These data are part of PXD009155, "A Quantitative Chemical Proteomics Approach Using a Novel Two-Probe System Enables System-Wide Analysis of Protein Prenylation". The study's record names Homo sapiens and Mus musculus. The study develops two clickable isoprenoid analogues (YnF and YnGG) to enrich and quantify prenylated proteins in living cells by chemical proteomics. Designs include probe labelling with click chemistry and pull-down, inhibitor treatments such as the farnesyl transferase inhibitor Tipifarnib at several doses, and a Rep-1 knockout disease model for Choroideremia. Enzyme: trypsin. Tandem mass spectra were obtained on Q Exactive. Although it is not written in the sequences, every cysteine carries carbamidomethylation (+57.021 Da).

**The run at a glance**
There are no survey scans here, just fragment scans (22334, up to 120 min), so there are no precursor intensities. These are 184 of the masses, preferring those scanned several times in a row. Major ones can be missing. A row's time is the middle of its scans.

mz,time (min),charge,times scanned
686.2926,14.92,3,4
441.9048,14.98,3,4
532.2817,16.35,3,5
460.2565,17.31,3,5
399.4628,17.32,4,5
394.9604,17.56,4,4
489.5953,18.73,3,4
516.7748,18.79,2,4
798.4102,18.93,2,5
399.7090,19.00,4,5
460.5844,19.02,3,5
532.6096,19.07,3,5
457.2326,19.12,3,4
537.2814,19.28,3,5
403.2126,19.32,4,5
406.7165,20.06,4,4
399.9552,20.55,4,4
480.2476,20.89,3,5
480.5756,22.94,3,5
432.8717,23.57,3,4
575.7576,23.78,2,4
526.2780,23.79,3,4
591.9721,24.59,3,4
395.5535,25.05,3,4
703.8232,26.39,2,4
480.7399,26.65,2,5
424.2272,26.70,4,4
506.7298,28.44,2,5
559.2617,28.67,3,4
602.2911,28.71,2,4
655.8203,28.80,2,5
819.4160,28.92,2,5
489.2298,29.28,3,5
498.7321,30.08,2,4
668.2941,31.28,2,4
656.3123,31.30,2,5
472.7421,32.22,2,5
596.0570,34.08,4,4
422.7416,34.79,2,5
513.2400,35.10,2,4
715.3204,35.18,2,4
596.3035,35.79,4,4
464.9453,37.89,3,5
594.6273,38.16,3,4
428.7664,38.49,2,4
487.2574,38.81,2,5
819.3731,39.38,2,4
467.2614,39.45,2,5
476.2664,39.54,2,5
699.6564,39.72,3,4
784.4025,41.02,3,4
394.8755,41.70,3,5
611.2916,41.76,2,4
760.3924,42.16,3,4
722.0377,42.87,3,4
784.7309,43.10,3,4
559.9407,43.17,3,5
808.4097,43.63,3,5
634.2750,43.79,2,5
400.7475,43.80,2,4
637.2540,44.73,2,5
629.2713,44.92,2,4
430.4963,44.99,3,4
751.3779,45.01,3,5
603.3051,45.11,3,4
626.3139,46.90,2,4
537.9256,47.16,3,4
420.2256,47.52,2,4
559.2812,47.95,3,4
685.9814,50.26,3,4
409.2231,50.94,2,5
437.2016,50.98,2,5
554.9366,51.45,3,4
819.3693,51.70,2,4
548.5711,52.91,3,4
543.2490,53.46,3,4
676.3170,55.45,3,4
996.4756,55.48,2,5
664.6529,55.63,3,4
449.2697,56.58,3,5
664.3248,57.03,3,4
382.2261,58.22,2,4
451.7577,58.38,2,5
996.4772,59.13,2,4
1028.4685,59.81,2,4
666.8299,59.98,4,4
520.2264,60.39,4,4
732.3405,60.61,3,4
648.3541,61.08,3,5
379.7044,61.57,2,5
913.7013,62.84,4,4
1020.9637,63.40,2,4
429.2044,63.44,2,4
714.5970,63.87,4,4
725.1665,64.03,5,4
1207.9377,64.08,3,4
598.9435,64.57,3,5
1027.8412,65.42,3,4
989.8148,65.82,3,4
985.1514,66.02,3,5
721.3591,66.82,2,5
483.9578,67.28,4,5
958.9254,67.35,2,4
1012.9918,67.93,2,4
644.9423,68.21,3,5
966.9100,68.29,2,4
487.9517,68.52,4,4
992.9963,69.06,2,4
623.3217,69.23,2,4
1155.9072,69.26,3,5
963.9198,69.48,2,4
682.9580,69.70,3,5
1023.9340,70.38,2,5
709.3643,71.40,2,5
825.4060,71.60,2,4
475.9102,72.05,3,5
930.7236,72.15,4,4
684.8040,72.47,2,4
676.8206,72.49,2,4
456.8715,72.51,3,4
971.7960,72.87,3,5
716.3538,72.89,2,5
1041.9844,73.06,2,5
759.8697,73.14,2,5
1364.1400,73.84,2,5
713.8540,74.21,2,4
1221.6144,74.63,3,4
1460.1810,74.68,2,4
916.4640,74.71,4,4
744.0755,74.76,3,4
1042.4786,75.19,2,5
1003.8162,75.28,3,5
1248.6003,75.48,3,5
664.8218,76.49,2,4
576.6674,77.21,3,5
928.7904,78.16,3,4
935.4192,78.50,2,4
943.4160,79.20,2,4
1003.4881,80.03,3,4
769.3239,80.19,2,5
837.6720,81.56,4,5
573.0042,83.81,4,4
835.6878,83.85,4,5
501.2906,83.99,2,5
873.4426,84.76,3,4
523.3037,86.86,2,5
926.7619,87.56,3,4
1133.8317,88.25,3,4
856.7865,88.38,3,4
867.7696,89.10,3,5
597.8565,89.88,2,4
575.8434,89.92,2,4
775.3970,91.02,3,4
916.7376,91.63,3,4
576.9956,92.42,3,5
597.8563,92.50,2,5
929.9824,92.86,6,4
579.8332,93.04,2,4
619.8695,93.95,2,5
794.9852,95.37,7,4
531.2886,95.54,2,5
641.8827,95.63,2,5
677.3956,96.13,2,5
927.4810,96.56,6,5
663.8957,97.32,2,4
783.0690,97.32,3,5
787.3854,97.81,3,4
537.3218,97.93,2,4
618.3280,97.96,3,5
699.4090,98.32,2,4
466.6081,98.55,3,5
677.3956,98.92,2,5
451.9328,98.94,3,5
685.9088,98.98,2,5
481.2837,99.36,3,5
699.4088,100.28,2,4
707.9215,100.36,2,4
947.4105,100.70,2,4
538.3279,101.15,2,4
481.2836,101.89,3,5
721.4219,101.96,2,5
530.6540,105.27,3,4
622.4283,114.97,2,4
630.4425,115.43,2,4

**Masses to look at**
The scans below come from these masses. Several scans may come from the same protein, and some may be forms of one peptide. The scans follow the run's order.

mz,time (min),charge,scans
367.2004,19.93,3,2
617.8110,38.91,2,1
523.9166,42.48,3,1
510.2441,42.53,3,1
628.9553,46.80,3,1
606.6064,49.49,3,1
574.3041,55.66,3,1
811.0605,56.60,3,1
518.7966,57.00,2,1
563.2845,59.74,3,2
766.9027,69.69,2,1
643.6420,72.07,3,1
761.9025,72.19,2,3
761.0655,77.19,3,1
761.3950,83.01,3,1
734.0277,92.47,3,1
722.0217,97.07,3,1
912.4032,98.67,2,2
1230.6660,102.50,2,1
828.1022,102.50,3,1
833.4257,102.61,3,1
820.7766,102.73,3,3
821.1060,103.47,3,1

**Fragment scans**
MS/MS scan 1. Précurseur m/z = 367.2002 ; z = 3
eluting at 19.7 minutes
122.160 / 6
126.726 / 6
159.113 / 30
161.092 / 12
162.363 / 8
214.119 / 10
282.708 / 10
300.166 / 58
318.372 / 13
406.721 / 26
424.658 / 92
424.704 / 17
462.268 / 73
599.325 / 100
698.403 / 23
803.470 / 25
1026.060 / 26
Peak labels: 599.33 is y5 | 462.27 is y4 | 300.17 is y5 2+ | 406.72 is y7 2+ | 698.40 is y6 | 161.09 is a2 | 214.12 is internal VN
Proposed sequence: TSVNVHSSLR
Assignment confidence: 0.90
Could also be: none found

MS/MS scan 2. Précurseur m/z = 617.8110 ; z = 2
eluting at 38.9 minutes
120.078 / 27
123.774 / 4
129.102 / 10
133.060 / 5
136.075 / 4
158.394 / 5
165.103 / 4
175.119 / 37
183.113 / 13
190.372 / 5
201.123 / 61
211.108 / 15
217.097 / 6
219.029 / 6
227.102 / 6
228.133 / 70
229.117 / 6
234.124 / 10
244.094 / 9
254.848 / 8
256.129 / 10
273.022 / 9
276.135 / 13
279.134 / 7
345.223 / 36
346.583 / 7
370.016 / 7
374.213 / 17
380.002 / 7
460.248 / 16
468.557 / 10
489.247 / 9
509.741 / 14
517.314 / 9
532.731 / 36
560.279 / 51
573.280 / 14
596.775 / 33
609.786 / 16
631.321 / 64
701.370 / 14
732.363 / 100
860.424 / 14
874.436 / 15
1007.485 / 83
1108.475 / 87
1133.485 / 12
Peak labels: 732.36 is y7 | 1007.49 is y9 | 228.13 is b2 | 631.32 is y6 | 560.28 is y5 | 175.12 is y1 | 120.08 is immonium F | 374.21 is y3 | 211.11 is b2-NH3 | 860.42 is y8 | 276.14 is internal FQ | 489.25 is y4 | 244.09 is internal DQ
Proposed sequence: INFQTAADQAR
Assignment confidence: 0.99
Could also be: none found

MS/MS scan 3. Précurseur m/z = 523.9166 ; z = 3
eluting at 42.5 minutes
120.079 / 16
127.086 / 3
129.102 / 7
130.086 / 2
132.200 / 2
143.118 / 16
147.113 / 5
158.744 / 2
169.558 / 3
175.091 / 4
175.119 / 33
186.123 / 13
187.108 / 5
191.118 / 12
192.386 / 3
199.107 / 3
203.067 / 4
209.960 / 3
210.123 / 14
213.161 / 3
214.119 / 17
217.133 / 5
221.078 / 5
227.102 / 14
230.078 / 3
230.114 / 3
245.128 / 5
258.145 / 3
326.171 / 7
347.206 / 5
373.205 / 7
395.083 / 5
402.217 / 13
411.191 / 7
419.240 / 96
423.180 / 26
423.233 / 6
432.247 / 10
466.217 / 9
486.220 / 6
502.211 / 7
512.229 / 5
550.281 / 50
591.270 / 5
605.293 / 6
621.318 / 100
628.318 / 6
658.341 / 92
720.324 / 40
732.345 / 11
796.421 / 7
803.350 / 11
Peak labels: none made
Proposed sequence: unknown

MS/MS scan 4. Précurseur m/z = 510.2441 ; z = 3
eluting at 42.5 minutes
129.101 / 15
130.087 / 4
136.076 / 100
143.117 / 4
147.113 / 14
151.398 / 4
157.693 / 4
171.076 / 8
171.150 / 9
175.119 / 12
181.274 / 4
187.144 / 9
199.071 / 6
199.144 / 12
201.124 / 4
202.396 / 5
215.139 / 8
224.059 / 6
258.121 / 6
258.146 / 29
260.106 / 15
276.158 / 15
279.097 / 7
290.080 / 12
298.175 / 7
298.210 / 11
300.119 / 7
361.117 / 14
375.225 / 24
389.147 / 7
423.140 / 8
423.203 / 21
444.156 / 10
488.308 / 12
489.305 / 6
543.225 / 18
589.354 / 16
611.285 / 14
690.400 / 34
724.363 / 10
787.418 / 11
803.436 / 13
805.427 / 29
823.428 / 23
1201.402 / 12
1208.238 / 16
Peak labels: 136.08 is immonium Y | 690.40 is y6 | 258.15 is y2-H2O | 805.43 is y7 | 375.23 is y3 | 543.23 is b5-H2O | 589.35 is y5 | 129.10 is y1-H2O | 260.11 is b2 | 276.16 is y2 | 361.12 is internal CEA | 147.11 is y1 | 290.08 is internal CE | 488.31 is y4 | 787.42 is y7-H2O | 187.14 is internal TL-CO | 215.14 is internal TL | 389.15 is b3 | 279.10 is internal YD | 130.09 is y1-NH3
Proposed sequence: VCEATYDTTLVEK
Assignment confidence: 0.99
Could also be: none found

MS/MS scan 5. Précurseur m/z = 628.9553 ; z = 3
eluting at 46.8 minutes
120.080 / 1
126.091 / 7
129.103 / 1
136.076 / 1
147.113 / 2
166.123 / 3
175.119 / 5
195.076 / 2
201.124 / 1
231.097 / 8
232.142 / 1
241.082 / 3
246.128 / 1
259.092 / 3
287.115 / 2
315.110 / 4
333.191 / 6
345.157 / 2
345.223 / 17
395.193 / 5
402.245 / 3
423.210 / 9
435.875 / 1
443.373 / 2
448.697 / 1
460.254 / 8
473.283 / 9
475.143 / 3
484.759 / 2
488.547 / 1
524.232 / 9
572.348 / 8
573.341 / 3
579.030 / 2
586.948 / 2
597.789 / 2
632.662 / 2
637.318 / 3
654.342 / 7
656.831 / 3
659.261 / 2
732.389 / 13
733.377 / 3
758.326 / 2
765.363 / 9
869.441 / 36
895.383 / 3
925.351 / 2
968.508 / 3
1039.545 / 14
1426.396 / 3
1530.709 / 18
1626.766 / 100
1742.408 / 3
Peak labels: 1626.77 is y15 | 869.44 is y8 | 345.22 is y3 | 1039.55 is y10 | 732.39 is y7 | 765.36 is y14 2+ | 473.28 is y5 | 231.10 is a2 | 572.35 is y6 | 175.12 is y1 | 315.11 is internal PGC | 402.25 is y4 | 259.09 is b2 | 241.08 is b2-H2O | 656.83 is y12 2+ | 475.14 is internal PGCC | 968.51 is y9 | 659.26 is internal PGCCIA | 484.76 is y9 2+ | 345.16 is internal CIA | 232.14 is y2
Proposed sequence: EEPGCCIAVHCVAGLGR
Assignment confidence: 0.99
Could also be: none found

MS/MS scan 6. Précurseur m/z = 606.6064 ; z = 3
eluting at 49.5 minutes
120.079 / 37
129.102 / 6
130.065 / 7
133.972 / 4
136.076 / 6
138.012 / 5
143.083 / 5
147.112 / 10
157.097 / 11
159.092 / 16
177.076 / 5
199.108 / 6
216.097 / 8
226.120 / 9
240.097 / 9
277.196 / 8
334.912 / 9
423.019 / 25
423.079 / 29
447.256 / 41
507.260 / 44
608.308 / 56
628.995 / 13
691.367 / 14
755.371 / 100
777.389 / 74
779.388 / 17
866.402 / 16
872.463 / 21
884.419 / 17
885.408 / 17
Peak labels: 755.37 is y6 | 608.31 is y5 | 507.26 is y4 | 120.08 is immonium F | 884.42 is y7 | 866.40 is y7-H2O | 157.10 is b2 | 147.11 is y1 | 226.12 is b3-H2O | 216.10 is internal SQ | 129.10 is a2
Proposed sequence: VGSDMTSQQEFTSCLK
Assignment confidence: 0.90
Could also be: none found

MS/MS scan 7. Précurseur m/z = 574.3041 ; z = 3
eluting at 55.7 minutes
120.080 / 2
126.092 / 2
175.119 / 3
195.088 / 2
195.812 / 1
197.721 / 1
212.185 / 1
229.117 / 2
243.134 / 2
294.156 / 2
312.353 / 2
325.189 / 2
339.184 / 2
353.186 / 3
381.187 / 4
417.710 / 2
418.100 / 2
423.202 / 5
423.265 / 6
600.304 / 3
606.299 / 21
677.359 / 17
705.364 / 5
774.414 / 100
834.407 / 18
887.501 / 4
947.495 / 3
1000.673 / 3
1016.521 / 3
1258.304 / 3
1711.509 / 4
Peak labels: 774.41 is y6 | 606.30 is b6 | 834.41 is b8 | 677.36 is y5 | 705.36 is b7 | 887.50 is y7 | 381.19 is b4 | 353.19 is b7 2+ | 947.50 is b9 | 175.12 is y1 | 600.30 is internal PPYLE | 339.18 is y5 2+ | 294.16 is b3 | 229.12 is internal VE | 417.71 is b8 2+ | 243.13 is internal EL | 325.19 is internal PQV | 195.09 is b2
Proposed sequence: GHVSPQVELPPYLER
Assignment confidence: 0.99
Could also be: none found

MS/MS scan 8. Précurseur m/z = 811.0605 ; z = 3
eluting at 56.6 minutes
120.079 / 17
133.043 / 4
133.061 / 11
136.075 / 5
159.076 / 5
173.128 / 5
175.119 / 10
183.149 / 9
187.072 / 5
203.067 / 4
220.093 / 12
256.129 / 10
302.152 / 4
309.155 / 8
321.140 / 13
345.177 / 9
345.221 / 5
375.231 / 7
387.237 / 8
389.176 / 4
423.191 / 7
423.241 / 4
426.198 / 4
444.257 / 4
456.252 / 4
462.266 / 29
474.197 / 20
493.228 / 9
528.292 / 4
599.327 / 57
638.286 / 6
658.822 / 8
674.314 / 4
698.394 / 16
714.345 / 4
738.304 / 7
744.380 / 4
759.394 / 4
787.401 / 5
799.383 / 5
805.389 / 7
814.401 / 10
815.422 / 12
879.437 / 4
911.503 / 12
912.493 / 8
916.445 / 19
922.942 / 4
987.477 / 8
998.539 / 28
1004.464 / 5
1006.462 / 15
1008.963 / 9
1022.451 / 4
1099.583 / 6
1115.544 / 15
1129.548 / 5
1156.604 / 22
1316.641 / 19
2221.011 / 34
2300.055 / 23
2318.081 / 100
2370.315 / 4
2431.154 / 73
Relative to scan 1, the neutral mass is about 1331.58 Da heavier. Shared peaks include that scan's y4, y5 and y6.
Peak labels: 2318.08 is y22 | 2431.15 is parent | 599.33 is y5 | 2221.01 is y21 | 462.27 is y4 | 998.54 is y9 | 2300.06 is y22-H2O | 1156.60 is y11 | 474.20 is internal PGFGD | 916.45 is b9 | 1316.64 is y12 | 120.08 is immonium F | 698.39 is y6 | 1115.54 is b11 | 911.50 is y8 | 175.12 is y1 | 1008.96 is y19 2+ | 183.15 is a2 | 345.18 is internal GTSV | 987.48 is b10 | 658.82 is y12 2+ | 805.39 is parent-NH3 3+ | 375.23 is y3 | 1099.58 is y10 | 787.40 is b8 | 159.08 is internal GT | 714.35 is y13-NH3 2+ | 203.07 is internal DS | 456.25 is y8 2+ | 133.04 is immonium C(cam) | 302.15 is internal PGF | 879.44 is y16 2+ | 922.94 is y17 2+ | 444.26 is y4-H2O | 674.31 is b7
Proposed sequence: LPGFGDSIEAQCGTSVNVHSSLR
Assignment confidence: 0.99
Could also be: none found

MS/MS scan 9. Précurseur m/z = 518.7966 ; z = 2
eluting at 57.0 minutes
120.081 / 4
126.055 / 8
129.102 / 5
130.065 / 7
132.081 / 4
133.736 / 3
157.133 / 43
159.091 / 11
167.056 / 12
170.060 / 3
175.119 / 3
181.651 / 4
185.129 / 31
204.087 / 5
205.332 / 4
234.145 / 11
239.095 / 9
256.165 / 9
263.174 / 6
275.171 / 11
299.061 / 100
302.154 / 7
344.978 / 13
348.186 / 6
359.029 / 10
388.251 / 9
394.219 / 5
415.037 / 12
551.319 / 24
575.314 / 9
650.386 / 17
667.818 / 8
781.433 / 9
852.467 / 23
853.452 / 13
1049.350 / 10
Peak labels: 157.13 is a2 | 185.13 is b2 | 551.32 is y5 | 852.47 is y8 | 650.39 is y6 | 275.17 is y3 | 781.43 is y7 | 256.17 is b3 | 388.25 is y4 | 302.15 is internal AMV | 129.10 is y1-H2O
Proposed sequence: ALAMVYLGAK
Assignment confidence: 0.99
Could also be: none found

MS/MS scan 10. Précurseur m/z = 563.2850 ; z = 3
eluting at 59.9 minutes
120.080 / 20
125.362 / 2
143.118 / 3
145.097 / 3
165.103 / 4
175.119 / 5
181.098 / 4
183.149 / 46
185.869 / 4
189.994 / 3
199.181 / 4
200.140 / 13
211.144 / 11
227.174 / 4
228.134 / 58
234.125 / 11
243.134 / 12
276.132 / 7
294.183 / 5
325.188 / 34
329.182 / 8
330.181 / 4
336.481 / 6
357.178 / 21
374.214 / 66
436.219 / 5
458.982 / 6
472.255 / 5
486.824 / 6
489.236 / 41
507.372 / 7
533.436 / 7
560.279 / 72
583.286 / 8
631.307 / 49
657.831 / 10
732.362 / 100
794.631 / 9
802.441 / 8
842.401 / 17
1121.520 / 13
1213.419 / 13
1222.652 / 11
Relative to scan 2, the neutral mass is about 453.23 Da heavier. The peaks in common include that scan's y1, y3, y4, y5, y6 and y7.
Peak labels: 732.36 is y7 | 560.28 is y5 | 374.21 is y3 | 228.13 is b3 | 631.31 is y6 | 183.15 is internal PI-CO | 489.24 is y4 | 325.19 is internal PIN | 357.18 is b4 | 120.08 is immonium F | 842.40 is y8-H2O | 200.14 is a3 | 1121.52 is y10 | 243.13 is internal LE | 211.14 is internal PI | 657.83 is y12-NH3 2+ | 329.18 is a4 | 276.13 is internal FQ | 436.22 is b5-H2O | 472.26 is internal PINF | 175.12 is y1
Proposed sequence: GGLEPINFQTAADQAR
Assignment confidence: 0.99
Could also be: none found

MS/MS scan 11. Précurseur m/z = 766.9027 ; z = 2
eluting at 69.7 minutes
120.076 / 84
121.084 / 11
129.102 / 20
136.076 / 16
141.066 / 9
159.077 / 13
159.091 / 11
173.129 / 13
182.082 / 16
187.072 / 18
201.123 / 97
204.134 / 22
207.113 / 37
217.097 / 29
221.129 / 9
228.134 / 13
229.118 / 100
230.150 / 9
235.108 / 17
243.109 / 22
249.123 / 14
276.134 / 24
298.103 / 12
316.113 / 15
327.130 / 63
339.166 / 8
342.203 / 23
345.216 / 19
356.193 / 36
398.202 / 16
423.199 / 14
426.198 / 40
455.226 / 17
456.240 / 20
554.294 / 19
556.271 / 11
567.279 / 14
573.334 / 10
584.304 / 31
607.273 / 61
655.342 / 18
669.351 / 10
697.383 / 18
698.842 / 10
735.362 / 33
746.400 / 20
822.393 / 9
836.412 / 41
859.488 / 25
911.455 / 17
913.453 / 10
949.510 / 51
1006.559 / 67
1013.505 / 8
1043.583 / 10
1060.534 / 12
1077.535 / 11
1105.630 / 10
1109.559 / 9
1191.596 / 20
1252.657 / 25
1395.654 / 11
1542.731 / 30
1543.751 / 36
Peak labels: 229.12 is b2 | 201.12 is a2 | 1006.56 is b9-NH3 | 327.13 is internal PND | 607.27 is y5 | 949.51 is y8 | 836.41 is y7 | 426.20 is internal PNDV | 356.19 is internal LNQ | 735.36 is y6 | 584.30 is b5 | 1252.66 is b11 | 342.20 is b3 | 243.11 is internal NQ | 456.24 is b4 | 1191.60 is y10 | 697.38 is b6 | 455.23 is internal KPND | 136.08 is immonium Y | 182.08 is y1 | 567.28 is b5-NH3 | 228.13 is internal LN | 1060.53 is y9-NH3 | 230.15 is internal TK
Proposed sequence: DILNQITKPNDVY
Assignment confidence: 0.99
Could also be: none found

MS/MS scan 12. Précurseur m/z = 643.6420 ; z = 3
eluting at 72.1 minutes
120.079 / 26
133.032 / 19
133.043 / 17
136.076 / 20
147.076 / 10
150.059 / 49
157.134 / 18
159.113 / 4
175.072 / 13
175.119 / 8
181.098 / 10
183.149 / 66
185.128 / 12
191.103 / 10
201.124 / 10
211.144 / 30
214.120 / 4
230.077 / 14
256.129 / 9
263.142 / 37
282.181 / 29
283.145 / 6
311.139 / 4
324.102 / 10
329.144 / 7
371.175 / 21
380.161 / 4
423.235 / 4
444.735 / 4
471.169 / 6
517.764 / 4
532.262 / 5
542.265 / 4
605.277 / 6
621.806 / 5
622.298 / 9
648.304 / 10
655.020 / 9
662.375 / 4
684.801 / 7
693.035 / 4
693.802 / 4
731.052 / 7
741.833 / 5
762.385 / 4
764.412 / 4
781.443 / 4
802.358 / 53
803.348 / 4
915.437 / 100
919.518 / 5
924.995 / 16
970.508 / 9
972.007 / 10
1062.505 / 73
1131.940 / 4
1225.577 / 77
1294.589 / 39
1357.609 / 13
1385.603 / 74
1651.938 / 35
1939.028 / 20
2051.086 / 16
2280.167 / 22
Peak labels: 915.44 is b8 | 1225.58 is b10 | 1385.60 is b11 | 1062.51 is b9 | 183.15 is internal PI-CO | 802.36 is b7 | 150.06 is y1 | 263.14 is y2 | 211.14 is internal PI | 282.18 is internal PIA | 120.08 is immonium F | 371.18 is internal CPI | 136.08 is immonium Y | 157.13 is internal IA-CO | 133.04 is immonium C(cam) | 1357.61 is a11 | 185.13 is internal IA | 324.10 is internal YC | 684.80 is b11-NH3 2+ | 471.17 is internal FYC | 283.15 is internal FY-CO | 741.83 is b12 2+ | 311.14 is internal FY
Proposed sequence: VHHANENIFYCPIAIM
Assignment confidence: 0.99
Could also be: none found

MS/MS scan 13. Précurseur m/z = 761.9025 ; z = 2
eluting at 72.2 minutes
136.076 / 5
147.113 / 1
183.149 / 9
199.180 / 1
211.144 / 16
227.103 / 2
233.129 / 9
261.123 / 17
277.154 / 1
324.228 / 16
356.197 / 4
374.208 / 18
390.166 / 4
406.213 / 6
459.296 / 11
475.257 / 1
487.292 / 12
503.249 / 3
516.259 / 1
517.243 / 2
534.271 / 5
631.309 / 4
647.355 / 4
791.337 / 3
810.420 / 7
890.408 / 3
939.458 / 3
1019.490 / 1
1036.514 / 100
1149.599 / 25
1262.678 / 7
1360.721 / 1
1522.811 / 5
Peak labels: 1036.51 is y8 | 1149.60 is y9 | 374.21 is b3 | 261.12 is b2 | 211.14 is internal PI | 324.23 is internal PIL | 487.29 is b4 | 459.30 is a4 | 183.15 is internal PI-CO | 233.13 is a2 | 810.42 is y6 | 1262.68 is y10 | 406.21 is y3 | 136.08 is immonium Y | 534.27 is y4 | 647.36 is y5 | 356.20 is b3-H2O | 631.31 is internal PEYLQ | 390.17 is internal PEY | 503.25 is internal LPEY | 939.46 is y7 | 791.34 is internal PEYLQC | 227.10 is internal PE | 517.24 is y4-NH3 | 277.15 is internal YL | 1019.49 is y8-NH3 | 147.11 is y1 | 516.26 is y4-H2O
Proposed sequence: YPILPEYLQCVK
Assignment confidence: 0.99
Could also be: none found

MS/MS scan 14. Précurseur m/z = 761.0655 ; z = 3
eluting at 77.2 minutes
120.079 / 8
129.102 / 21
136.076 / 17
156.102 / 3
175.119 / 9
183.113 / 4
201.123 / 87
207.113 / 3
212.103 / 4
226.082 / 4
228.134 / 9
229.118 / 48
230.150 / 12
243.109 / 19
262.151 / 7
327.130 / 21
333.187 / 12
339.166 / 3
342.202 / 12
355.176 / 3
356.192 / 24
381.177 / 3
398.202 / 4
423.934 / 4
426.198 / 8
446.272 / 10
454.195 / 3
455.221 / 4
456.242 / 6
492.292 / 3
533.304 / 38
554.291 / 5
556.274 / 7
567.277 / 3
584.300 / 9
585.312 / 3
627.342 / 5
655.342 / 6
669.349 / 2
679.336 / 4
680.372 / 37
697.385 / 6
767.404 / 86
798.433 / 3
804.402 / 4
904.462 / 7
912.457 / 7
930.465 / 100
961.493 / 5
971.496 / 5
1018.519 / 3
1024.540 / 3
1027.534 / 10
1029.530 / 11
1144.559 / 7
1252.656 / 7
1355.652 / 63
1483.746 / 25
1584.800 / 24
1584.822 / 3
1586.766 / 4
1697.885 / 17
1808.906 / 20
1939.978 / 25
Compared with scan 11, the neutral mass is about 748.38 Da heavier. The peaks in common include scan 11's b2, b3, b4, b5, b6 and b11. Shifted by that mass: scan 11's y1 to 930.47 (y8 here), y5 to 1355.65 (y12 here), y6 to 1483.75 (y13 here), y7 to 1584.80 (y14 here), y8 to 1697.89 (y15 here).
Peak labels: 930.47 is y8 | 201.12 is a2 | 767.40 is y7 | 1355.65 is y12 | 229.12 is b2 | 533.30 is y5 | 680.37 is y6 | 1939.98 is y17 | 1483.75 is y13 | 1584.80 is y14 | 356.19 is internal LNQ | 327.13 is internal PND | 1808.91 is y16-NH3 | 243.11 is internal NQ | 1697.89 is y15 | 136.08 is immonium Y | 230.15 is internal TK | 333.19 is y3 | 342.20 is b3 | 1029.53 is y9 | 446.27 is y4 | 228.13 is internal LN | 584.30 is b5 | 175.12 is y1 | 120.08 is immonium F | 426.20 is internal PNDV | 904.46 is y16-H2O 2+ | 262.15 is y2 | 1144.56 is y10 | 912.46 is y8-H2O | 1252.66 is b11 | 456.24 is b4 | 697.39 is b6 | 961.49 is y17-H2O 2+ | 455.22 is internal KPND | 212.10 is internal PN | 798.43 is b7 | 567.28 is b5-NH3 | 1018.52 is y18-NH3 2+
Proposed sequence: DILNQITKPNDVYSFSLASR
Assignment confidence: 0.99
Could also be: none found

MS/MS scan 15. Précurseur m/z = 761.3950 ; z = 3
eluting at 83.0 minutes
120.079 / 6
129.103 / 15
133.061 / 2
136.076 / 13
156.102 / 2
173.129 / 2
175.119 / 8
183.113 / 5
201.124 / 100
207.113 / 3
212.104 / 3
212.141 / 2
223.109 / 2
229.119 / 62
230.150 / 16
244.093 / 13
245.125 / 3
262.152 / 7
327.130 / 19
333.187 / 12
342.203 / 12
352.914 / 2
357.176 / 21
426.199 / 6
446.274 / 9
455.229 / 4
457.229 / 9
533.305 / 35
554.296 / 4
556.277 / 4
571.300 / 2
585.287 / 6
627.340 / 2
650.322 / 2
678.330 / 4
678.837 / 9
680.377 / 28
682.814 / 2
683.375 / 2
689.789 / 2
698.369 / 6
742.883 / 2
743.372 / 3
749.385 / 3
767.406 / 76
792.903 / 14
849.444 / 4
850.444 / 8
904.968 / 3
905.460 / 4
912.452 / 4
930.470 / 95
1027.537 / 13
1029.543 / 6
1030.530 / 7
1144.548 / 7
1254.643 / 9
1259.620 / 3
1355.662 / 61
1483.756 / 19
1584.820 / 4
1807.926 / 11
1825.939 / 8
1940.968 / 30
Against scan 14, this peptide measures about 0.99 Da heavier. Recurring here: scan 14's y6, y7, y8, y9, y10, y12, y13 and y14. Shifted by that mass: that scan's b4 to 457.23, b5 to 585.29, b6 to 698.37, y17 to 1940.97.
Peak labels: 201.12 is a2 | 930.47 is y8 | 767.41 is y7 | 229.12 is b2 | 1355.66 is y12 | 533.31 is y5 | 1940.97 is y17 | 680.38 is y6 | 357.18 is internal LN[+0.9840]Q | 1483.76 is y13 | 327.13 is internal PND | 230.15 is internal TK | 792.90 is y14 2+ | 136.08 is immonium Y | 244.09 is internal N[+0.9840]Q | 1027.54 is y18 2+ | 333.19 is y3 | 342.20 is b3 | 1807.93 is y16-H2O | 446.27 is y4 | 457.23 is b4 | 1825.94 is y16 | 175.12 is y1 | 1144.55 is y10 | 262.15 is y2 | 698.37 is b6 | 1029.54 is y9 | 120.08 is immonium F | 426.20 is internal PNDV | 585.29 is b5 | 455.23 is internal KPND | 678.33 is y12 2+ | 849.44 is y15 2+ | 912.45 is y8-H2O | 1584.82 is y14 | 245.13 is y2-NH3 | 212.10 is internal PN | 749.39 is y7-H2O | 904.97 is y16-NH3 2+ | 212.14 is internal TK-H2O
Proposed sequence: DILN[+0.9840]QITKPNDVYSFSLASR
Assignment confidence: 0.99
Could also be: none found

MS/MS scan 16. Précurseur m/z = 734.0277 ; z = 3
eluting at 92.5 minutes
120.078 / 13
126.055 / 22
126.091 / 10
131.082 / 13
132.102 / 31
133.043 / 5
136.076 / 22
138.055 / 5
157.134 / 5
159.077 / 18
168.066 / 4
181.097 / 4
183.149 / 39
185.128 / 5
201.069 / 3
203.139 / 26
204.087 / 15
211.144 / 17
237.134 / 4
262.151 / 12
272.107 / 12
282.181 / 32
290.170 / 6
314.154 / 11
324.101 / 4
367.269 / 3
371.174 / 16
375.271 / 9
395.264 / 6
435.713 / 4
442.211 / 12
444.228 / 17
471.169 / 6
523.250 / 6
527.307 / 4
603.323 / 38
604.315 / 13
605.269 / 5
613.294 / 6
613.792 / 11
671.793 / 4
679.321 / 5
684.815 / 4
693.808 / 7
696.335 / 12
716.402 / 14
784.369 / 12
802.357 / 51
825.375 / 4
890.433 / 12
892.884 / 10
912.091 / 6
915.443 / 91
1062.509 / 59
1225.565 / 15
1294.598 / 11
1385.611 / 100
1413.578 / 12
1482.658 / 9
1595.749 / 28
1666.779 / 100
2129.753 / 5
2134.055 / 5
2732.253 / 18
Relative to scan 12, the neutral mass is about 271.16 Da heavier. Shared peaks include scan 12's b7, b8, b9, b10 and b11.
Peak labels: 1385.61 is b11 | 1666.78 is b14 | 915.44 is b8 | 1062.51 is b9 | 802.36 is b7 | 183.15 is internal PI-CO | 282.18 is internal PIA | 132.10 is y1 | 1595.75 is b13 | 203.14 is y2 | 136.08 is immonium Y | 159.08 is internal SA | 211.14 is internal PI | 371.17 is internal CPI | 1225.57 is b10 | 120.08 is immonium F | 131.08 is internal SA-CO | 442.21 is internal CPIA | 890.43 is b15 2+ | 1482.66 is b12 | 395.26 is internal PIAI | 290.17 is y3 | 613.29 is b10 2+ | 471.17 is internal FYC | 523.25 is b9-NH3 2+ | 133.04 is immonium C(cam) | 185.13 is y2-H2O | 237.13 is b2 | 324.10 is internal YC | 825.38 is b14-NH3 2+
Proposed sequence: VHHANENIFYCPIAIMSAL
Assignment confidence: 0.99
Could also be: none found

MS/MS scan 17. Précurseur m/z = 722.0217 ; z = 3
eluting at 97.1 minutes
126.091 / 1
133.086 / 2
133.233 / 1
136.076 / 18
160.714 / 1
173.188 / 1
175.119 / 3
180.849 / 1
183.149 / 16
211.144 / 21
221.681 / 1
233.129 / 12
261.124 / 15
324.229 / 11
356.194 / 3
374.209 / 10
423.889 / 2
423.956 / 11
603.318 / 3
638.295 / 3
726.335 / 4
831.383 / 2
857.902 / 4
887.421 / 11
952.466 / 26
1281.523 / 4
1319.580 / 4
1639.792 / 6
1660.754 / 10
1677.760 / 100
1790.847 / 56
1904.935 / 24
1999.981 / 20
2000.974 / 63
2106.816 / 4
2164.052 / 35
Relative to scan 13, this peptide measures about 641.25 Da heavier. Recurring here: that scan's b2 and b3. Moved by the same mass: that scan's y8 to 1677.76 (y12 here), y9 to 1790.85 (y13 here).
Peak labels: 1677.76 is y12 | 2000.97 is y15 | 1790.85 is y13 | 2164.05 is parent | 952.47 is y14 2+ | 211.14 is internal PI | 136.08 is immonium Y | 183.15 is internal PI-CO | 261.12 is b2 | 233.13 is a2 | 887.42 is y6 | 324.23 is internal PIL | 374.21 is b3 | 1660.75 is y12-NH3 | 726.34 is y10 2+ | 175.12 is y1 | 356.19 is b3-H2O
Proposed sequence: YPILPEYLQCVKELY[+79.9663]R
Assignment confidence: 0.80
Could also be: YPILPEY[+79.9663]LQCVKELYR [0.10]
Too few site-determining ions to place the modification firmly.

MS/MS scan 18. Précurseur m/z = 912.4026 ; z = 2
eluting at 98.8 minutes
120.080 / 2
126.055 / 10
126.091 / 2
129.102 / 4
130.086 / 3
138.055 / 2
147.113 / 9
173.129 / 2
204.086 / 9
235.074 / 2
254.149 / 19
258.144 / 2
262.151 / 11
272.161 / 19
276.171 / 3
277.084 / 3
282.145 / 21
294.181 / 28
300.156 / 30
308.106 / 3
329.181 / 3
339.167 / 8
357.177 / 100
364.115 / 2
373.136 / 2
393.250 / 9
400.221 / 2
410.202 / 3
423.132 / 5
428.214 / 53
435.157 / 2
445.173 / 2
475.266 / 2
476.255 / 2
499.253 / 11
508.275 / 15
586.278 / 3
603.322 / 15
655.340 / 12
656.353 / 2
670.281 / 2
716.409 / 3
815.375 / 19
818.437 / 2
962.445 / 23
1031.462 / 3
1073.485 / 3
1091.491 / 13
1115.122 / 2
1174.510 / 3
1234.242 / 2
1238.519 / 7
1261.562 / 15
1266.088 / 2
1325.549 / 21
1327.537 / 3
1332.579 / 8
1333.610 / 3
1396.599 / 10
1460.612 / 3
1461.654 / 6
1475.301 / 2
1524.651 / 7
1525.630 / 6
Peak labels: 357.18 is b4 | 428.21 is b5 | 300.16 is b3 | 294.18 is y2 | 962.45 is y7 | 1325.55 is y10 | 282.15 is b3-H2O | 272.16 is a3 | 815.38 is y6 | 508.28 is y4 | 1261.56 is y10-CH4SO | 1091.49 is y8 | 655.34 is y5 | 499.25 is b6 | 1396.60 is y11 | 147.11 is y1 | 393.25 is y3 | 339.17 is b4-H2O | 1524.65 is y13 | 1238.52 is y9 | 423.13 is internal CFD | 129.10 is y1-H2O | 276.17 is y2-H2O | 277.08 is internal M[+15.9949]E | 329.18 is a4 | 308.11 is internal FC | 1073.49 is y8-H2O | 586.28 is b7 | 130.09 is y1-NH3 | 410.20 is b5-H2O | 400.22 is a5 | 120.08 is immonium F | 364.12 is internal SM[+15.9949]E | 258.14 is internal SIG | 435.16 is internal ASM[+15.9949]E | 235.07 is internal SM[+15.9949]
Proposed sequence: [+42.0106]-GSIGAASM[+15.9949]EFCFDVFK
Assignment confidence: 0.99
Could also be: none found

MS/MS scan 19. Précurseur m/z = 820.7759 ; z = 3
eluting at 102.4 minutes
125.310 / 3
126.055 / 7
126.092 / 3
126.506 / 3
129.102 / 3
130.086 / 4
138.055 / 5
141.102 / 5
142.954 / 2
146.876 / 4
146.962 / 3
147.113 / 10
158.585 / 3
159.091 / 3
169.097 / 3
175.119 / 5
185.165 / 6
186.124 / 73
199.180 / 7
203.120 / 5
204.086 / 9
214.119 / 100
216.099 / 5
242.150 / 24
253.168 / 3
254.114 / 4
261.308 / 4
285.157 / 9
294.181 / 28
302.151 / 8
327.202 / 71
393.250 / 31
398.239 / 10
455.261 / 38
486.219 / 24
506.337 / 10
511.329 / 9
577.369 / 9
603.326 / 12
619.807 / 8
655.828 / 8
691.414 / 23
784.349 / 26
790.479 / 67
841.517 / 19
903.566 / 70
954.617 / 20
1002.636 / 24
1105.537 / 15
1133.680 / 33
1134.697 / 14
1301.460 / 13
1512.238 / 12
Peak labels: 214.12 is b2 | 186.12 is a2 | 327.20 is b3 | 903.57 is y8 | 790.48 is y7 | 455.26 is b4 | 1133.68 is y10 | 393.25 is y3 | 294.18 is y2 | 486.22 is internal PSSVD | 1002.64 is y9 | 242.15 is internal LQ | 691.41 is y6 | 398.24 is internal LVNA | 147.11 is y1 | 506.34 is y4 | 577.37 is y5 | 285.16 is internal VNA | 302.15 is internal AMV | 216.10 is internal SQ | 130.09 is y1-NH3 | 129.10 is y1-H2O
Proposed sequence: NVLQPSSVDSQTAMVLVNAIVFK
Assignment confidence: 0.99
Could also be: none found

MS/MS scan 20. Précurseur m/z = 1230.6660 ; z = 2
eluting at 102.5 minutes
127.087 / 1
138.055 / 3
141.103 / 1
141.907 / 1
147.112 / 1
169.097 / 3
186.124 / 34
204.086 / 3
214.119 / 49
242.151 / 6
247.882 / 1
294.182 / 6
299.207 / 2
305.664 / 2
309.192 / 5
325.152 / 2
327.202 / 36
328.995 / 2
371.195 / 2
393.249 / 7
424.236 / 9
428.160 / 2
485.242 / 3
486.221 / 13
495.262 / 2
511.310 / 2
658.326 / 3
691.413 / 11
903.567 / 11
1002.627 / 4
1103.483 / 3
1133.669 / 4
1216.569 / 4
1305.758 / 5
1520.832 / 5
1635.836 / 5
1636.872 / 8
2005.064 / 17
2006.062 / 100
Same neutral mass as scan 19, in a different charge state and at about the same time. Shared peaks include that scan's b3, y1, y2, y3, y6, y8, y9 and y10.
Peak labels: 2006.06 is y19 | 214.12 is b2 | 327.20 is b3 | 186.12 is a2 | 486.22 is internal PSSVD | 691.41 is y6 | 903.57 is y8 | 393.25 is y3 | 294.18 is y2 | 242.15 is internal LQ | 1305.76 is y12 | 1520.83 is y14 | 309.19 is b3-H2O | 1133.67 is y10 | 1002.63 is y9 | 299.21 is a3 | 147.11 is y1
Proposed sequence: NVLQPSSVDSQTAMVLVNAIVFK
Assignment confidence: 0.99
Could also be: none found

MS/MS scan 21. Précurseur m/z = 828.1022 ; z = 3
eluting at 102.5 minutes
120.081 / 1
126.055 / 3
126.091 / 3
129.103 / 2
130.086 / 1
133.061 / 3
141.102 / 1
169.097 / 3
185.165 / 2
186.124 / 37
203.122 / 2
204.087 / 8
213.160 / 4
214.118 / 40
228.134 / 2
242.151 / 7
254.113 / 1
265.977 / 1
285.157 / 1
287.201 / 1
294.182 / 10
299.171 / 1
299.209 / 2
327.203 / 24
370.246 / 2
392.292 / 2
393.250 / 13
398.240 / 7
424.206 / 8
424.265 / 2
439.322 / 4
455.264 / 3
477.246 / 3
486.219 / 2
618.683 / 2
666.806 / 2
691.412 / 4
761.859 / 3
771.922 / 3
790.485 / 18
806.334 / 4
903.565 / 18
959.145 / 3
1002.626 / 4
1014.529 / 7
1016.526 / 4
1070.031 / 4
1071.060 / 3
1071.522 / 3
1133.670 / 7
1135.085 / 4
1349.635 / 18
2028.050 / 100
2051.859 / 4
Peak labels: 2028.05 is y19 | 214.12 is b2 | 186.12 is a2 | 327.20 is b3 | 1349.64 is b13 | 903.57 is y8 | 790.49 is y7 | 393.25 is y3 | 294.18 is y2 | 1014.53 is y19 2+ | 1133.67 is y10 | 242.15 is internal LQ | 398.24 is internal LVNA | 691.41 is y6 | 1002.63 is y9 | 1070.03 is y20-NH3 2+ | 1135.09 is y21 2+ | 213.16 is internal VL | 455.26 is b4 | 185.17 is internal VL-CO | 129.10 is y1-H2O | 299.21 is a3 | 299.17 is internal NAI | 120.08 is immonium F | 285.16 is internal VNA | 130.09 is y1-NH3
Proposed sequence: NVLQPSSVDSQTAMVLVNAIVFK plus a sodium ion in place of a proton (+21.982 Da), site not determined
Assignment confidence: 0.40
Could also be: none found

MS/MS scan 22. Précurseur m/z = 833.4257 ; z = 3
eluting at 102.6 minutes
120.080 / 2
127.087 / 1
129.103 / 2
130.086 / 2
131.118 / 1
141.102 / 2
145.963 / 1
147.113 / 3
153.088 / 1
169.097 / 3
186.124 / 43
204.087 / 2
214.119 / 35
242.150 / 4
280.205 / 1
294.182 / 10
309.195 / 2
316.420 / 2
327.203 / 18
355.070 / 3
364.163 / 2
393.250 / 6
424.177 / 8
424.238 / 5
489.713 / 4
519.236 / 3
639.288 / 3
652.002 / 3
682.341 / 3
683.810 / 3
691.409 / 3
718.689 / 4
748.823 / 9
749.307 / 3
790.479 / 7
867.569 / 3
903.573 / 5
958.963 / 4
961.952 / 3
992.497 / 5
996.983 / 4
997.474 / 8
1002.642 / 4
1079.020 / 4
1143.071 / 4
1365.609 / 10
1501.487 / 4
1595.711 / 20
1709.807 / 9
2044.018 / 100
Compared with scan 20, the neutral mass is about 37.94 Da heavier. The peaks in common include that scan's b2, b3, y1, y2, y3, y6, y8 and y9. Shifted by that mass: scan 20's y19 to 2044.02.
Peak labels: 2044.02 is y19 | 186.12 is a2 | 214.12 is b2 | 1595.71 is b15 | 327.20 is b3 | 1365.61 is b13 | 294.18 is y2 | 790.48 is y7 | 393.25 is y3 | 903.57 is y8 | 242.15 is internal LQ | 1002.64 is y9 | 1143.07 is y21 2+ | 691.41 is y6 | 147.11 is y1 | 120.08 is immonium F | 309.20 is b3-H2O | 130.09 is y1-NH3 | 129.10 is y1-H2O
Proposed sequence: NVLQPSSVDSQTAMVLVNAIVFK with a calcium ion in place of two protons (+37.947 Da); the site is not settled
Assignment confidence: 0.90
Could also be: none found

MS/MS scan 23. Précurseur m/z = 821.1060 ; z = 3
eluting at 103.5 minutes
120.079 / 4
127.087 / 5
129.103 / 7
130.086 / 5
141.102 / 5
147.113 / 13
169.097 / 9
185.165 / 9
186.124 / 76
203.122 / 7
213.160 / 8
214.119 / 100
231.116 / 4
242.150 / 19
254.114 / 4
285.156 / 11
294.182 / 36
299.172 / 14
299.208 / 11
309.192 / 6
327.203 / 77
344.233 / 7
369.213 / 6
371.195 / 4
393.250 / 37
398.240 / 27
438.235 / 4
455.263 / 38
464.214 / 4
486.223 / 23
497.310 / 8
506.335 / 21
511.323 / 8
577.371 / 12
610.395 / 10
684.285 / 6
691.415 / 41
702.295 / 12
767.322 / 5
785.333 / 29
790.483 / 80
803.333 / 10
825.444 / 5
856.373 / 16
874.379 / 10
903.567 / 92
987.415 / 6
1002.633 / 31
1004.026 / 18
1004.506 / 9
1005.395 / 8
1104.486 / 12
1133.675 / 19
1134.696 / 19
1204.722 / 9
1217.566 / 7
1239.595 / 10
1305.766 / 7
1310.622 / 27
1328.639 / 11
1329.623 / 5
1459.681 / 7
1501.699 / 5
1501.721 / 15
Compared with scan 20, this peptide measures about 0.98 Da heavier. Shared peaks include that scan's y1, y2, y3, y6, y8, y9, y10 and y12.
Peak labels: 214.12 is b2 | 903.57 is y8 | 790.48 is y7 | 327.20 is b3 | 186.12 is a2 | 691.42 is y6 | 455.26 is b4 | 393.25 is y3 | 294.18 is y2 | 1002.63 is y9 | 1310.62 is b13-H2O | 398.24 is internal LVNA | 486.22 is internal PSSVD | 506.34 is y4 | 1133.68 is y10 | 242.15 is internal LQ | 1004.03 is y19 2+ | 299.17 is internal NAI | 147.11 is y1 | 577.37 is y5 | 285.16 is internal VNA | 1328.64 is b13 | 299.21 is a3 | 1239.60 is b12-H2O | 185.17 is internal VL-CO | 1204.72 is y11 | 213.16 is internal VL | 129.10 is y1-H2O | 1459.68 is b14 | 203.12 is internal MV-CO | 1305.77 is y12 | 309.19 is b3-H2O | 130.09 is y1-NH3 | 825.44 is b8 | 231.12 is internal MV | 371.20 is internal PSSV | 120.08 is immonium F | 438.24 is b4-NH3
Proposed sequence: NVLQPSSVDSQ[+0.9840]TAMVLVNAIVFK
Assignment confidence: 0.95
Could also be: none found

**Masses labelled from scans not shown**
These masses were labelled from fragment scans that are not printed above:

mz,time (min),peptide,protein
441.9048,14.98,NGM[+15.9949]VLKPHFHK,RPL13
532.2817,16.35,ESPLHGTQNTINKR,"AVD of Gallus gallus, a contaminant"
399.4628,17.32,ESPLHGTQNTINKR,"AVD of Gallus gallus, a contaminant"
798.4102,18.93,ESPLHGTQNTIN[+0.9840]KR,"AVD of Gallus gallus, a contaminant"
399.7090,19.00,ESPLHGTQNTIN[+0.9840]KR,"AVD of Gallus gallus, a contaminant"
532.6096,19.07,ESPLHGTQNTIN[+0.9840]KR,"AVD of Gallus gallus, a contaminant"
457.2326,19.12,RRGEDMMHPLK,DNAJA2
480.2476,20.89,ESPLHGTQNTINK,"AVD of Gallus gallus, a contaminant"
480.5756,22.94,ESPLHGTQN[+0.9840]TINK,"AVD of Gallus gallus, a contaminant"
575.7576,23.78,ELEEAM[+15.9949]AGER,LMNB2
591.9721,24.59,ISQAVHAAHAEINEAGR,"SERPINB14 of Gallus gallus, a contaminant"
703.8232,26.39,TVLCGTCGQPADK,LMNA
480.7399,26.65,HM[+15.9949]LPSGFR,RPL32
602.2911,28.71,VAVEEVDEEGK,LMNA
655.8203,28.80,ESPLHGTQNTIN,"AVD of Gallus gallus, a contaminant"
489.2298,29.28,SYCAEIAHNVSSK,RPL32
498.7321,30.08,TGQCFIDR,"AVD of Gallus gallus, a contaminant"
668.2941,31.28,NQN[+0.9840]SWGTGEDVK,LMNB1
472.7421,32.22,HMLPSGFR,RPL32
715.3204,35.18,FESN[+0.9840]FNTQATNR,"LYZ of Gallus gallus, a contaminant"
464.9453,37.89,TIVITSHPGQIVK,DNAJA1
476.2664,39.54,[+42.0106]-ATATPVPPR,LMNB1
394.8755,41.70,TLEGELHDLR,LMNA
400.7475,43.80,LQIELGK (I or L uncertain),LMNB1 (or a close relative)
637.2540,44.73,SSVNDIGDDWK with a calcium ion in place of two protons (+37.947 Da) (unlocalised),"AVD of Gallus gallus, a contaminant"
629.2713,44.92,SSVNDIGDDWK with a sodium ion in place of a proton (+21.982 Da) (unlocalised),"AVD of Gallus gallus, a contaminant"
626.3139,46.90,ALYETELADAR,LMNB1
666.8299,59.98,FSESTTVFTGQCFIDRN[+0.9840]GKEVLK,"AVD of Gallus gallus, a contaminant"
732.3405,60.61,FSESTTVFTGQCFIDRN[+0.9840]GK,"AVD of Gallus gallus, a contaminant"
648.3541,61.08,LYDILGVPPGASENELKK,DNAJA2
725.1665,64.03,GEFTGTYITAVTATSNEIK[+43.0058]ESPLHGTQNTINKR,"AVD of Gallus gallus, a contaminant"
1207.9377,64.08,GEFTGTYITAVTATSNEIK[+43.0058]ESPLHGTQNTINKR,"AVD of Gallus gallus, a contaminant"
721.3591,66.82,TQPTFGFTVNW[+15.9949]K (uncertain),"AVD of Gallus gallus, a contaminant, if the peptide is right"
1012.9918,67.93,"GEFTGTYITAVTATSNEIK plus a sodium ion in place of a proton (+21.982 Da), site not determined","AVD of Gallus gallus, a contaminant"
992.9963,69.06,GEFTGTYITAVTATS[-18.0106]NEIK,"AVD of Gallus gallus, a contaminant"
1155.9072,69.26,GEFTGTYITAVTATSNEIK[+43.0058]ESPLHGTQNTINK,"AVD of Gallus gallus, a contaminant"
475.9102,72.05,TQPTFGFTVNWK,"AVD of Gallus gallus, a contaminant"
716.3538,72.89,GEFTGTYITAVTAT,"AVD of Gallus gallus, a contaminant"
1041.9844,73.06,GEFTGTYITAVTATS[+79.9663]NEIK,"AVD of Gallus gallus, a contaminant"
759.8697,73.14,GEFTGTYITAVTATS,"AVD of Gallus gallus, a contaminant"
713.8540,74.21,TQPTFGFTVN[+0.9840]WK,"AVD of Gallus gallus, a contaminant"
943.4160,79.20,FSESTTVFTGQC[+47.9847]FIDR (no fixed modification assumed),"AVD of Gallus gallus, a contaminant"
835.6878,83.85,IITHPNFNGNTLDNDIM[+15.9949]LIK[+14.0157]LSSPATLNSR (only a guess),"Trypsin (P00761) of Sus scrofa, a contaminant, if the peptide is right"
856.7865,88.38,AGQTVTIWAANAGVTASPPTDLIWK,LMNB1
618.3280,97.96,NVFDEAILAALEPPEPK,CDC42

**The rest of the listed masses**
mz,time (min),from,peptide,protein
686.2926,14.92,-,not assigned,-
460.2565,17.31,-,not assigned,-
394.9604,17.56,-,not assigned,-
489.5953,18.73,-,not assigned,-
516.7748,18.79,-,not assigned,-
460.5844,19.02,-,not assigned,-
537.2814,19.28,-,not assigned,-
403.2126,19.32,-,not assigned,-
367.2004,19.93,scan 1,TSVNVHSSLR,"SERPINB14 of Gallus gallus, a contaminant"
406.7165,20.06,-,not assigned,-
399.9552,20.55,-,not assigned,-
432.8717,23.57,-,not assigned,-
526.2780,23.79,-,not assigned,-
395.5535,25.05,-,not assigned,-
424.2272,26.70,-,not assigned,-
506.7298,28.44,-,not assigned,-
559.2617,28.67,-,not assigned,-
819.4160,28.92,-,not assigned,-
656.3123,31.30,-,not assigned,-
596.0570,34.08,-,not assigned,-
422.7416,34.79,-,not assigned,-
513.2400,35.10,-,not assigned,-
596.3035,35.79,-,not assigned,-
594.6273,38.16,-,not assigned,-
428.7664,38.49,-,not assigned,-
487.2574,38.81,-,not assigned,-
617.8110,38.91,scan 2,INFQTAADQAR,"SERPINB14 of Gallus gallus, a contaminant"
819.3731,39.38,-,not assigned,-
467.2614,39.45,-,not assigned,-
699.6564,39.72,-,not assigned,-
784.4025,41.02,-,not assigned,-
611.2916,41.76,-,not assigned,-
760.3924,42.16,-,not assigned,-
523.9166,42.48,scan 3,not assigned,-
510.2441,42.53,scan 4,VCEATYDTTLVEK,PTP4A1
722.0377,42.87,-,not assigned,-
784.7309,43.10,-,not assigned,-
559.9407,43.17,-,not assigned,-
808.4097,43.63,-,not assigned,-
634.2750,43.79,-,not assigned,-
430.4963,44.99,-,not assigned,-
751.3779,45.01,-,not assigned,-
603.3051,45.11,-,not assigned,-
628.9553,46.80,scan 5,EEPGCCIAVHCVAGLGR,PTP4A1
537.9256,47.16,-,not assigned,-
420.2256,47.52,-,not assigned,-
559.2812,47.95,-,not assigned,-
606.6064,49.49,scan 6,VGSDMTSQQEFTSCLK,PEX19
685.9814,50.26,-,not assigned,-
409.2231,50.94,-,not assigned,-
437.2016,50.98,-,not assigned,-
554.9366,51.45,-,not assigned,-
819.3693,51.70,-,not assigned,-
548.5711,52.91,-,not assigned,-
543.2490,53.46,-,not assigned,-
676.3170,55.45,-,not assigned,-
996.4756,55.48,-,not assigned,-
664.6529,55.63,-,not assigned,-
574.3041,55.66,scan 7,GHVSPQVELPPYLER,WDTC1
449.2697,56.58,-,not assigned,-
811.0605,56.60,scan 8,LPGFGDSIEAQCGTSVNVHSSLR,"SERPINB14 of Gallus gallus, a contaminant"
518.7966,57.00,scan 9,ALAMVYLGAK,"SERPINB14 of Gallus gallus, a contaminant"
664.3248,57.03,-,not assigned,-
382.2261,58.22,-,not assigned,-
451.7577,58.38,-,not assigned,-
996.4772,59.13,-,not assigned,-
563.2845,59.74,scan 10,GGLEPINFQTAADQAR,"SERPINB14 of Gallus gallus, a contaminant"
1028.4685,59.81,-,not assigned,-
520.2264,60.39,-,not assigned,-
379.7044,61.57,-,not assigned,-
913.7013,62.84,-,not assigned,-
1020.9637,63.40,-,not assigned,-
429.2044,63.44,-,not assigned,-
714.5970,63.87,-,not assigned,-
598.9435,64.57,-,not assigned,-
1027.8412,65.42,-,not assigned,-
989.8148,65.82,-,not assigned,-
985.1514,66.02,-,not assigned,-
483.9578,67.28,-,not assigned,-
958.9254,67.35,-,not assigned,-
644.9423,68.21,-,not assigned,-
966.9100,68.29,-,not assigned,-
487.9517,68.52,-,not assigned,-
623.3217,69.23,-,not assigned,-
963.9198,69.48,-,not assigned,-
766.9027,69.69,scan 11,DILNQITKPNDVY,"SERPINB14 of Gallus gallus, a contaminant"
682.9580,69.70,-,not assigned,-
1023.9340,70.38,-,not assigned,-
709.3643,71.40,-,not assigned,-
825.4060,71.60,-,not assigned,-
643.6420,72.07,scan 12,VHHANENIFYCPIAIM,"SERPINB14 of Gallus gallus, a contaminant"
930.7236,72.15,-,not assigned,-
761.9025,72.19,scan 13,YPILPEYLQCVK,"SERPINB14 of Gallus gallus, a contaminant"
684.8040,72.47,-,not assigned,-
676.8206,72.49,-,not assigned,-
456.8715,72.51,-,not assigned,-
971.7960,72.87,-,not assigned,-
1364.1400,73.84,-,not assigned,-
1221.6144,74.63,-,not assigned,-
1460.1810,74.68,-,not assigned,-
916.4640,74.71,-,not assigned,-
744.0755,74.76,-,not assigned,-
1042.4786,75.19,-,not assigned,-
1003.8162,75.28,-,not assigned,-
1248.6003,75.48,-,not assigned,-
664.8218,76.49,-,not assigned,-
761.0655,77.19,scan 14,DILNQITKPNDVYSFSLASR,"SERPINB14 of Gallus gallus, a contaminant"
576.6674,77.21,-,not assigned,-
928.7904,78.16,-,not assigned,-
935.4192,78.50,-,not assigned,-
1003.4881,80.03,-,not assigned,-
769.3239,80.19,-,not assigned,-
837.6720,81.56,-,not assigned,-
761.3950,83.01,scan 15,DILN[+0.9840]QITKPNDVYSFSLASR,"SERPINB14 of Gallus gallus, a contaminant"
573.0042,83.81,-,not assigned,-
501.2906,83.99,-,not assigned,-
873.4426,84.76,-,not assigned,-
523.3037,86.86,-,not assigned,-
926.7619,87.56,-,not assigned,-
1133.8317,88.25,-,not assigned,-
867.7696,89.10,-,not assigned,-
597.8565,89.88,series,"probably an ethoxylated polymer, one of a series with steps of C2H4O",-
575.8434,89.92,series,"probably an ethoxylated polymer, one of a series with steps of C2H4O",-
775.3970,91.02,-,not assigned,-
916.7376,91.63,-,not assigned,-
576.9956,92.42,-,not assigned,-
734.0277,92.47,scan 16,VHHANENIFYCPIAIMSAL,"SERPINB14 of Gallus gallus, a contaminant"
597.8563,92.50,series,"probably an ethoxylated polymer, one of a series with steps of C2H4O",-
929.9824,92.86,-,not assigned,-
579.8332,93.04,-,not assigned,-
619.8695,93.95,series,"probably an ethoxylated polymer, one of a series with steps of C2H4O",-
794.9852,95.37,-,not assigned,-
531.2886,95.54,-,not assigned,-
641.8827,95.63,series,"probably an ethoxylated polymer, one of a series with steps of C2H4O",-
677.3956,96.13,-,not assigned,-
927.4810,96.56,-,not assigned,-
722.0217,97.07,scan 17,YPILPEYLQCVKELY[+79.9663]R (site uncertain),"SERPINB14 of Gallus gallus, a contaminant"
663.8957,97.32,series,"probably an ethoxylated polymer, one of a series with steps of C2H4O",-
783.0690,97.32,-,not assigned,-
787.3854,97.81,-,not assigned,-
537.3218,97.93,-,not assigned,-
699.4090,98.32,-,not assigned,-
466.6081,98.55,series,"probably an ethoxylated polymer, one of a series with steps of C2H4O",-
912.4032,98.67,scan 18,[+42.0106]-GSIGAASM[+15.9949]EFCFDVFK,"SERPINB14 of Gallus gallus, a contaminant"
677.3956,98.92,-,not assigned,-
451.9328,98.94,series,"probably an ethoxylated polymer, one of a series with steps of C2H4O",-
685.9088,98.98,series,"probably an ethoxylated polymer, one of a series with steps of C2H4O",-
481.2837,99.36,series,"probably an ethoxylated polymer, one of a series with steps of C2H4O",-
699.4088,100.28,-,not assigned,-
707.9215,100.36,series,"probably an ethoxylated polymer, one of a series with steps of C2H4O",-
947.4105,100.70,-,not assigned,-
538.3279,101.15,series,"probably an ethoxylated polymer, one of a series with steps of C2H4O",-
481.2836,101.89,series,"probably an ethoxylated polymer, one of a series with steps of C2H4O",-
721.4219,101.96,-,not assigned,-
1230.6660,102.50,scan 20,NVLQPSSVDSQTAMVLVNAIVFK,"SERPINB14 of Gallus gallus, a contaminant"
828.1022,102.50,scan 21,NVLQPSSVDSQTAMVLVNAIVFK with a sodium ion in place of a proton (+21.982 Da); the site is not settled (only a guess),"SERPINB14 of Gallus gallus, a contaminant, if the peptide is right"
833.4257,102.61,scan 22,"NVLQPSSVDSQTAMVLVNAIVFK plus a calcium ion in place of two protons (+37.947 Da), site not determined","SERPINB14 of Gallus gallus, a contaminant"
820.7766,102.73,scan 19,NVLQPSSVDSQTAMVLVNAIVFK,"SERPINB14 of Gallus gallus, a contaminant"
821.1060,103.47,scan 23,NVLQPSSVDSQ[+0.9840]TAMVLVNAIVFK,"SERPINB14 of Gallus gallus, a contaminant"
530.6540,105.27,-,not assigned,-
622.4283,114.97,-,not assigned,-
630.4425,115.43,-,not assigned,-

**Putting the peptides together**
- Scans 1, 2, 8, 9, 10, 11, 12, 13, 14, 15, 16, 17, 18, 19, 20, 22 and 23: 13 peptides of Ovalbumin (SERPINB14, P01012, Gallus gallus), a common contaminant. These scans cover residues 2-17, 21-47, 63-105, 112-143 and 160-182 of its 386 residues. Scan 21 may belong here too.
- Scans 4 and 5: 2 peptides of Protein tyrosine phosphatase type IVA 1 (PTP4A1, Q93096). These scans cover residues 48-60 and 94-110 of its 173 residues.